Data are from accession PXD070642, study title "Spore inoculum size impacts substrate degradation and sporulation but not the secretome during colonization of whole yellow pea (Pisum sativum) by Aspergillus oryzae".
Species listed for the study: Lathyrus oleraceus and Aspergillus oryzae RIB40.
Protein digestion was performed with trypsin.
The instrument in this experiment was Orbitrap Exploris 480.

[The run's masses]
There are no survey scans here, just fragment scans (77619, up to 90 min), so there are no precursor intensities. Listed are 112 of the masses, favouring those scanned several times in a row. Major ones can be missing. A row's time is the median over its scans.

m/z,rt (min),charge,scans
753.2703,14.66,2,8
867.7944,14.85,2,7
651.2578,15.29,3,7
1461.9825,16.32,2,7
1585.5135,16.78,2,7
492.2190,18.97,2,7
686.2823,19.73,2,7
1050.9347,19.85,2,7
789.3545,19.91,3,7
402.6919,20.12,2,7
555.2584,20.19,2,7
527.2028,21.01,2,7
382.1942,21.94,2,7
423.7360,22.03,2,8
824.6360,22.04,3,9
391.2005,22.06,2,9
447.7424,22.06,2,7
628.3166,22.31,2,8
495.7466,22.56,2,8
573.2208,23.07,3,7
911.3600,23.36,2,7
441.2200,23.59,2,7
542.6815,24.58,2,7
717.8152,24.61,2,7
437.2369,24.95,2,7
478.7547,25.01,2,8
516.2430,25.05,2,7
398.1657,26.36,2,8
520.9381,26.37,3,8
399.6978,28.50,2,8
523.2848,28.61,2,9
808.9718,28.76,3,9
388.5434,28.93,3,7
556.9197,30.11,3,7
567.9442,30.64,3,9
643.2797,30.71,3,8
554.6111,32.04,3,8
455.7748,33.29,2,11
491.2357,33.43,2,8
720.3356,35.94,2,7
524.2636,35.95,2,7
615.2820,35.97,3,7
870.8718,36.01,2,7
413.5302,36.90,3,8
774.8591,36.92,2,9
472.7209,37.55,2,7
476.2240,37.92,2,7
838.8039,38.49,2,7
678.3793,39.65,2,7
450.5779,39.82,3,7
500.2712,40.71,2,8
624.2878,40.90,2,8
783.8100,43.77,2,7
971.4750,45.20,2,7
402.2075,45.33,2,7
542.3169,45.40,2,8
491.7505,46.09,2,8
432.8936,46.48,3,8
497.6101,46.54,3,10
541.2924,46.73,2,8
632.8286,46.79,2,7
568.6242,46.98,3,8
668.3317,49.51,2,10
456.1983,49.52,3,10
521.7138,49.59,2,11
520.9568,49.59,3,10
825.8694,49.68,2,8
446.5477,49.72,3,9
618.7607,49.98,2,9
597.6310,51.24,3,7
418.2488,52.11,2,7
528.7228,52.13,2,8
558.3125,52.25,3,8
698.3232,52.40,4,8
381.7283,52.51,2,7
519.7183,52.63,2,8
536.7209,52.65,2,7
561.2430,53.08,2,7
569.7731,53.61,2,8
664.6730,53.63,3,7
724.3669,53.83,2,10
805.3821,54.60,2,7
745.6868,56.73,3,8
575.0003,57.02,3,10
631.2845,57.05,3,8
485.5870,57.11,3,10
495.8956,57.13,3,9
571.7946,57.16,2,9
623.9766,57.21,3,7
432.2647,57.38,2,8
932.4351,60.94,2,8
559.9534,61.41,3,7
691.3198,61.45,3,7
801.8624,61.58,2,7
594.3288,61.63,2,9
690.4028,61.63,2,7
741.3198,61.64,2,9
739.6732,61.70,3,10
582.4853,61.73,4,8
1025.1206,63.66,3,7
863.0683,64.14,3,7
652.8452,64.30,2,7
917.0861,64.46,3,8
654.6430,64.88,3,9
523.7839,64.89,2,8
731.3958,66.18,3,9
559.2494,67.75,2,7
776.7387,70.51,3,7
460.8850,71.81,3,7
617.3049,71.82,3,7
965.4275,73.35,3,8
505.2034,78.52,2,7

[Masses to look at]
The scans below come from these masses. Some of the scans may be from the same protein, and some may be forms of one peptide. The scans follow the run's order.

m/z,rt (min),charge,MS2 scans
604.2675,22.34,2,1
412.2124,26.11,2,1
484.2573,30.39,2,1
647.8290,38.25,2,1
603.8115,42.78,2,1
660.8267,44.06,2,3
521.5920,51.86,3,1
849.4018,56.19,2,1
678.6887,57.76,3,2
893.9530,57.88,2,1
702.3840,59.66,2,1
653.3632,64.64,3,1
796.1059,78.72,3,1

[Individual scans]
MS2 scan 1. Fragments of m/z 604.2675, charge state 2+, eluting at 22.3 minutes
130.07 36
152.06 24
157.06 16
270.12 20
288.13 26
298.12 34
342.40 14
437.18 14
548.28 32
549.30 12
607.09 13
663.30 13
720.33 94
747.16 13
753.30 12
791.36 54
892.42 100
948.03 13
Ranked matches:
  EWTAGDSSQAR [0.99]
Interpreted peaks: 892.42 y9 | 720.33 y7 | 791.36 y8 | 298.12 b2-H2O | 548.28 y5 | 288.13 a2 | 663.30 y6

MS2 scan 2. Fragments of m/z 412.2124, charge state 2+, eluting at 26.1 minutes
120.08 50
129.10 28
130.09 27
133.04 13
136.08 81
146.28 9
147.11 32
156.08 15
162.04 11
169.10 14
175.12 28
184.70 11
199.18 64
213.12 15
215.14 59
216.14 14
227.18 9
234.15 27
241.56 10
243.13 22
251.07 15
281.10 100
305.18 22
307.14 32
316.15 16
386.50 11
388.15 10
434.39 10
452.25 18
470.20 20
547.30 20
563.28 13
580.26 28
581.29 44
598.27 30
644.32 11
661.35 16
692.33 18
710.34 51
Ranked matches:
  LEEFASK [0.99]
Interpreted peaks: 215.14 a2 | 710.34 y6 | 120.08 imm(F) | 581.29 y5 | 147.11 y1 | 129.10 y1-H2O | 234.15 y2 | 130.09 y1-NH3 | 305.18 y3 | 243.13 b2 | 452.25 y4 | 692.33 y6-H2O | 216.14 y2-H2O | 563.28 y5-H2O

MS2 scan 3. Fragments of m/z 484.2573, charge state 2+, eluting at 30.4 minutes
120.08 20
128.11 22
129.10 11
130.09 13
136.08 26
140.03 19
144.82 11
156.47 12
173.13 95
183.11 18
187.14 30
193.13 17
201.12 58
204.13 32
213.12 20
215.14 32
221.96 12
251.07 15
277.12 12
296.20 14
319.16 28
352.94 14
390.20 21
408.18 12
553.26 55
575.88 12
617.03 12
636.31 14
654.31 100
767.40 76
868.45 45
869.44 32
Ranked matches:
  VTITYADGK [0.99]
Interpreted peaks: 654.31 y6 | 173.13 a2 | 767.40 y7 | 201.12 b2 | 553.26 y5 | 868.45 y8 | 215.14 int. TI | 204.13 y2 | 187.14 int. TI-CO | 319.16 y3 | 136.08 imm(Y) | 390.20 y4 | 183.11 b2-H2O | 296.20 b3-H2O | 636.31 y6-H2O | 130.09 y1-NH3 | 129.10 y1-H2O

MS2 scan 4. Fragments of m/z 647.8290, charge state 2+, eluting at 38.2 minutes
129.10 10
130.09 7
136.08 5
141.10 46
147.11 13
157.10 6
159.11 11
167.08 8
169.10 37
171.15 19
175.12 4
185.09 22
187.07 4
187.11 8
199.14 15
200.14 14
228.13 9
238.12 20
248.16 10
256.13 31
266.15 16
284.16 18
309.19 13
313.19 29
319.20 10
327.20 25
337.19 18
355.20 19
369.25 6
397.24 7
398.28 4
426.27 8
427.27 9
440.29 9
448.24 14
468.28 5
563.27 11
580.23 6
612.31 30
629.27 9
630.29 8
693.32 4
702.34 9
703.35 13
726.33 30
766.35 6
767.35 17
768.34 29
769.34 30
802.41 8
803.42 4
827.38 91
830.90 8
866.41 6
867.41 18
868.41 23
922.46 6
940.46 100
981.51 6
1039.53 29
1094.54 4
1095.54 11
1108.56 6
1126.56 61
Ranked matches:
  APSVITYDEATK [0.99]
Interpreted peaks: 940.46 y8 | 827.38 y7 | 1126.56 y10 | 141.10 a2 | 169.10 b2 | 256.13 b3 | 726.33 y6 | 612.31 y11 2+ | 1039.53 y9 | 327.20 a4 | 185.09 int. PS | 238.12 b3-H2O | 355.20 b4 | 284.16 int. PSV | 337.19 b4-H2O | 266.15 int. PSV-H2O | 448.24 y4 | 147.11 y1 | 159.11 int. SV-CO | 563.27 y5 | 248.16 y2 | 129.10 y1-H2O | 319.20 y3 | 228.13 a3 | 440.29 a5 | 187.11 int. SV | 167.08 int. PS-H2O | 397.24 int. PSVI | 130.09 y1-NH3 | 157.10 int. PS-CO | 922.46 y8-H2O | 1108.56 y10-H2O | 136.08 imm(Y) | 468.28 b5

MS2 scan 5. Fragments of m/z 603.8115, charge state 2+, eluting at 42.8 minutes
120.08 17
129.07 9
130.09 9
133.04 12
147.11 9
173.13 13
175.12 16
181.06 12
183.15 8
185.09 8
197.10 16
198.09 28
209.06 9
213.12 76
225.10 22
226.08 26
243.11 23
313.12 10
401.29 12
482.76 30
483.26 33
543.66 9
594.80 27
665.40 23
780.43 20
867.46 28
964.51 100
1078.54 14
Ranked matches:
  QNPSDTYLLR [0.99]
Interpreted peaks: 964.51 y8 | 483.26 y8 2+ M+1 | 482.76 y8 2+ | 867.46 y7 | 594.80 precursor-H2O 2+ | 226.08 b2-NH3 | 243.11 b2 | 665.40 y5 | 225.10 b2-H2O | 780.43 y6 | 175.12 y1 | 1078.54 y9 | 401.29 y3 | 185.09 int. PS

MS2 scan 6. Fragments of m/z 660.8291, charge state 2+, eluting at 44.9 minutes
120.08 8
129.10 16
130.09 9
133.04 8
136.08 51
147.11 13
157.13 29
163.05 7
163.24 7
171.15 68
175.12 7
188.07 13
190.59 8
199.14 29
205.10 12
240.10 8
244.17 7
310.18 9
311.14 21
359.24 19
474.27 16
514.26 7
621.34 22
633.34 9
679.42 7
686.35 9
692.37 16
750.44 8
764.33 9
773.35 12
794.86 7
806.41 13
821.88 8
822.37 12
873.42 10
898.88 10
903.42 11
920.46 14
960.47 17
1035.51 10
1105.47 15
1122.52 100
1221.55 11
Ranked matches:
  VVSDNNAFDIAR [0.99]
Interpreted peaks: 1122.52 y10 | 171.15 a2 | 199.14 b2 | 621.34 y5 | 359.24 y3 | 692.37 y6 | 474.27 y4 | 920.46 y8 | 806.41 y7 | 120.08 imm(F) | 175.12 y1

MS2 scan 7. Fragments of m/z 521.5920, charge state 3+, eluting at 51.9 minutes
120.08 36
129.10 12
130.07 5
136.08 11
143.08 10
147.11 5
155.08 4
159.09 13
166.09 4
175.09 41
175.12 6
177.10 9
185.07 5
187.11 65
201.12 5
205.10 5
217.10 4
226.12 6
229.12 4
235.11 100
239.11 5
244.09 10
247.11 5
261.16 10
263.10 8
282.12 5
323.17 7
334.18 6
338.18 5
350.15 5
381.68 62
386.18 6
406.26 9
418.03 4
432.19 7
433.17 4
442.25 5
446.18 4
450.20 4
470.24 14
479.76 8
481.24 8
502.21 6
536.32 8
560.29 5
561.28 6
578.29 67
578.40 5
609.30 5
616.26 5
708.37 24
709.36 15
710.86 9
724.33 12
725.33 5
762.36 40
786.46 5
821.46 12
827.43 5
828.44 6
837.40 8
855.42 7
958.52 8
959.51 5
Ranked matches:
  AANGQYHIGDITFR [0.70]
Interpreted peaks: 120.08 imm(F) | 708.37 y6 | 821.46 y7 | 136.08 imm(Y) | 143.08 b2 | 710.86 y12 2+ | 479.76 y8 2+ | 958.52 y8 | 837.40 b8-H2O | 536.32 y4 | 855.42 b8 | 561.28 y9 2+ | 175.12 y1 | 239.11 b3-H2O

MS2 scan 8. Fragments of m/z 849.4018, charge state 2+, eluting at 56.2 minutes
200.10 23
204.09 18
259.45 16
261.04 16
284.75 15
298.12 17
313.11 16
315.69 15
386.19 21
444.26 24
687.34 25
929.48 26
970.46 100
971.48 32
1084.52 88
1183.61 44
Ranked matches:
  EWAQVNPWNEPTAR [0.90]
Interpreted peaks: 970.46 y8 | 1084.52 y9 | 1183.61 y10 | 687.34 y6 | 444.26 y4 | 200.10 int. AQ | 298.12 b2-H2O

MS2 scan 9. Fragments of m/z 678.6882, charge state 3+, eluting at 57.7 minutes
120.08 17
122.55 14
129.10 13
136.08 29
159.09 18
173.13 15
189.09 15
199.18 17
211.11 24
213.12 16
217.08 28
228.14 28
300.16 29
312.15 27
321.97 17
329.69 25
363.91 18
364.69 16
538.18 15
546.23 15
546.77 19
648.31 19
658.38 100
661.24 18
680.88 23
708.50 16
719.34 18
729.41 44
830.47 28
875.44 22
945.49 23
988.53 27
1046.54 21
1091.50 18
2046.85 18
Ranked matches:
  VQTVHYFITDTAPDVISK [0.90]
Interpreted peaks: 658.38 y6 | 729.41 y7 | 136.08 imm(Y) | 830.47 y8 | 217.08 int. TD | 228.14 b2 | 988.53 b8 | 312.15 b3-NH3 | 329.69 y6 2+ | 211.11 b2-NH3 | 945.49 y9 | 875.44 b7 | 1046.54 y10 | 120.08 imm(F) | 364.69 b6 2+ | 189.09 int. TD-CO | 129.10 y1-H2O

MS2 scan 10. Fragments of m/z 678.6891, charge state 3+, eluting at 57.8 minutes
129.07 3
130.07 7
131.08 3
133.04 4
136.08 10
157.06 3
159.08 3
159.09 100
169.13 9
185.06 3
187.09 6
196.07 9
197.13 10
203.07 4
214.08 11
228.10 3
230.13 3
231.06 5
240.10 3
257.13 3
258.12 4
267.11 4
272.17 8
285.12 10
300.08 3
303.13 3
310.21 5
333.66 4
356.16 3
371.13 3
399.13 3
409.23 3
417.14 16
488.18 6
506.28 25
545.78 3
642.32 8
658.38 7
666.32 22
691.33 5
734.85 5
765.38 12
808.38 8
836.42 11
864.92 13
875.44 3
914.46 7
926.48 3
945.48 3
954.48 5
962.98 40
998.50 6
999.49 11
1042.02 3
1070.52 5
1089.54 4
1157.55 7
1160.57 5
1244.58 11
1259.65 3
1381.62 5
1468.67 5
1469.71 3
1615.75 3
The same precursor as scan 9 and at about the same time. Recurring here: scan 9's b7, y6 and y9.
Ranked matches:
  VQTVHYFITDTAPDVISK [0.60]
Interpreted peaks: 136.08 imm(Y) | 658.38 y6 | 945.48 y9 | 875.44 b7
Likely also present: DDWAGSSAPVIFSHSSAYAVC(+57.02)PHPR, 4+, precursor 679.31. Ions: 231.06 b2 | 272.17 y2 | 409.23 y3 | 417.14 b3 | 488.18 b4 | 506.28 y4 | 666.32 y5 | 765.38 y6 | 836.42 y7 | 999.49 y8 | 1070.52 y9 | 1157.55 y10 | 1244.58 y11 | 1468.67 y13 | 1615.75 y14

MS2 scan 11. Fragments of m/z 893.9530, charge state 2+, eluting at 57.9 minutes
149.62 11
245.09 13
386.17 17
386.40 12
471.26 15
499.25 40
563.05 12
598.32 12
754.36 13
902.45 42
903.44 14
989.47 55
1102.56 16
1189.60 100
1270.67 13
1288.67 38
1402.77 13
Ranked matches:
  PSSNLVSLSPTQSAWGR [0.90]
Interpreted peaks: 1189.60 y11 | 989.47 y9 | 902.45 y8 | 499.25 b5 | 1288.67 y12 | 386.17 b4 | 1102.56 y10 | 471.26 a5 | 1270.67 y12-H2O | 598.32 b6

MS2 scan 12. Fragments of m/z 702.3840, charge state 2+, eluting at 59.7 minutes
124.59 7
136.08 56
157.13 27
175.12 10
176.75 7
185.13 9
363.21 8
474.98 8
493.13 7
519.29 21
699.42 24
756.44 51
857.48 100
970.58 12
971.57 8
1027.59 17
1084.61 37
Ranked matches:
  VGYGGITGPLSNIR [0.99]
Interpreted peaks: 857.48 y8 | 136.08 imm(Y) | 756.44 y7 | 1084.61 y11 | 699.42 y6 | 1027.59 y10 | 970.58 y9 | 175.12 y1

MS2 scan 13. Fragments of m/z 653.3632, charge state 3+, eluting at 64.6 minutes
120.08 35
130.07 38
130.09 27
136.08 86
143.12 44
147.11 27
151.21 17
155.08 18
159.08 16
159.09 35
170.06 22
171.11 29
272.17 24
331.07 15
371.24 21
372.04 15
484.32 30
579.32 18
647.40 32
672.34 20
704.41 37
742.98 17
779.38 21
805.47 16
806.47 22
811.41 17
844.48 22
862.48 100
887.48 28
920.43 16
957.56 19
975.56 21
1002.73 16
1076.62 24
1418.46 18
Ranked matches:
  AVQGTNTPLTIGTGYIVPR [0.99]
Interpreted peaks: 862.48 y8 | 136.08 imm(Y) | 143.12 a2 | 704.41 y6 | 647.40 y5 | 484.32 y4 | 171.11 b2 | 1076.62 y10 | 272.17 y2 | 975.56 y9 | 371.24 y3 | 672.34 b7 | 957.56 y9-H2O | 159.08 int. GT | 805.47 y7

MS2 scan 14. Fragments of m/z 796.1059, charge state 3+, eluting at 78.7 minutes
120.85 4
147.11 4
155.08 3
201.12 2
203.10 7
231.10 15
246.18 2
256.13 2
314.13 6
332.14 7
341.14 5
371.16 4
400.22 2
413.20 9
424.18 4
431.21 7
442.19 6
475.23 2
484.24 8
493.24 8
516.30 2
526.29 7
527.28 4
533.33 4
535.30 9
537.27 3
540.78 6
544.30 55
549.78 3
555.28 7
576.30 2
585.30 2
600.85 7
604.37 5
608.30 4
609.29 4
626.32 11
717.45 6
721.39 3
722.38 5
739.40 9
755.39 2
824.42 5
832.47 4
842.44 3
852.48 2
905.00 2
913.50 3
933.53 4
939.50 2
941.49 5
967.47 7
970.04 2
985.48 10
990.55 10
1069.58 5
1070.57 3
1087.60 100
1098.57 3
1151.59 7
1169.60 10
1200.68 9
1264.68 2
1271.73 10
Ranked matches: unassigned

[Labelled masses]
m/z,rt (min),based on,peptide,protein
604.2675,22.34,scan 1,EWTAGDSSQAR,"DNA, SC010 (Q2TXS6)"
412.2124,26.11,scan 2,LEEFASK,"DNA, SC010 (Q2TXS6)"
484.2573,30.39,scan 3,VTITYADGK,"DNA, SC010 (Q2TXS6)"
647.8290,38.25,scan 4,APSVITYDEATK,"DNA, SC010 (Q2TXS6)"
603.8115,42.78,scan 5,QNPSDTYLLR,"DNA, SC010 (Q2TXS6)"
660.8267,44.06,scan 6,VVSDNNAFDIAR,"DNA, SC010 (Q2TXS6)"
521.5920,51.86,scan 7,AANGQYHIGDITFR (uncertain),"DNA, SC010 (Q2TXS6), if the peptide is right"
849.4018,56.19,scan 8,EWAQVNPWNEPTAR,"DNA, SC010 (Q2TXS6)"
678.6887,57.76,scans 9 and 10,VQTVHYFITDTAPDVISK,"DNA, SC010 (Q2TXS6)"
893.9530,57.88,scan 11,PSSNLVSLSPTQSAWGR,"DNA, SC010 (Q2TXS6)"
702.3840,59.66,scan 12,VGYGGITGPLSNIR,"DNA, SC010 (Q2TXS6)"
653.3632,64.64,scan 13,AVQGTNTPLTIGTGYIVPR,"DNA, SC010 (Q2TXS6)"
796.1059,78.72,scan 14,unlabelled,-

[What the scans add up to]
- Scans 1, 2, 3, 4, 5, 6, 8, 9, 11, 12 and 13: 11 peptides of DNA, SC010 (AO090010000028, Q2TXS6). These scans cover residues 95-105, 261-274, 301-319, 336-364, 367-393, 414-425, 466-472 and 715-738 of its 897 residues. Scans 7 and 10 may belong here too.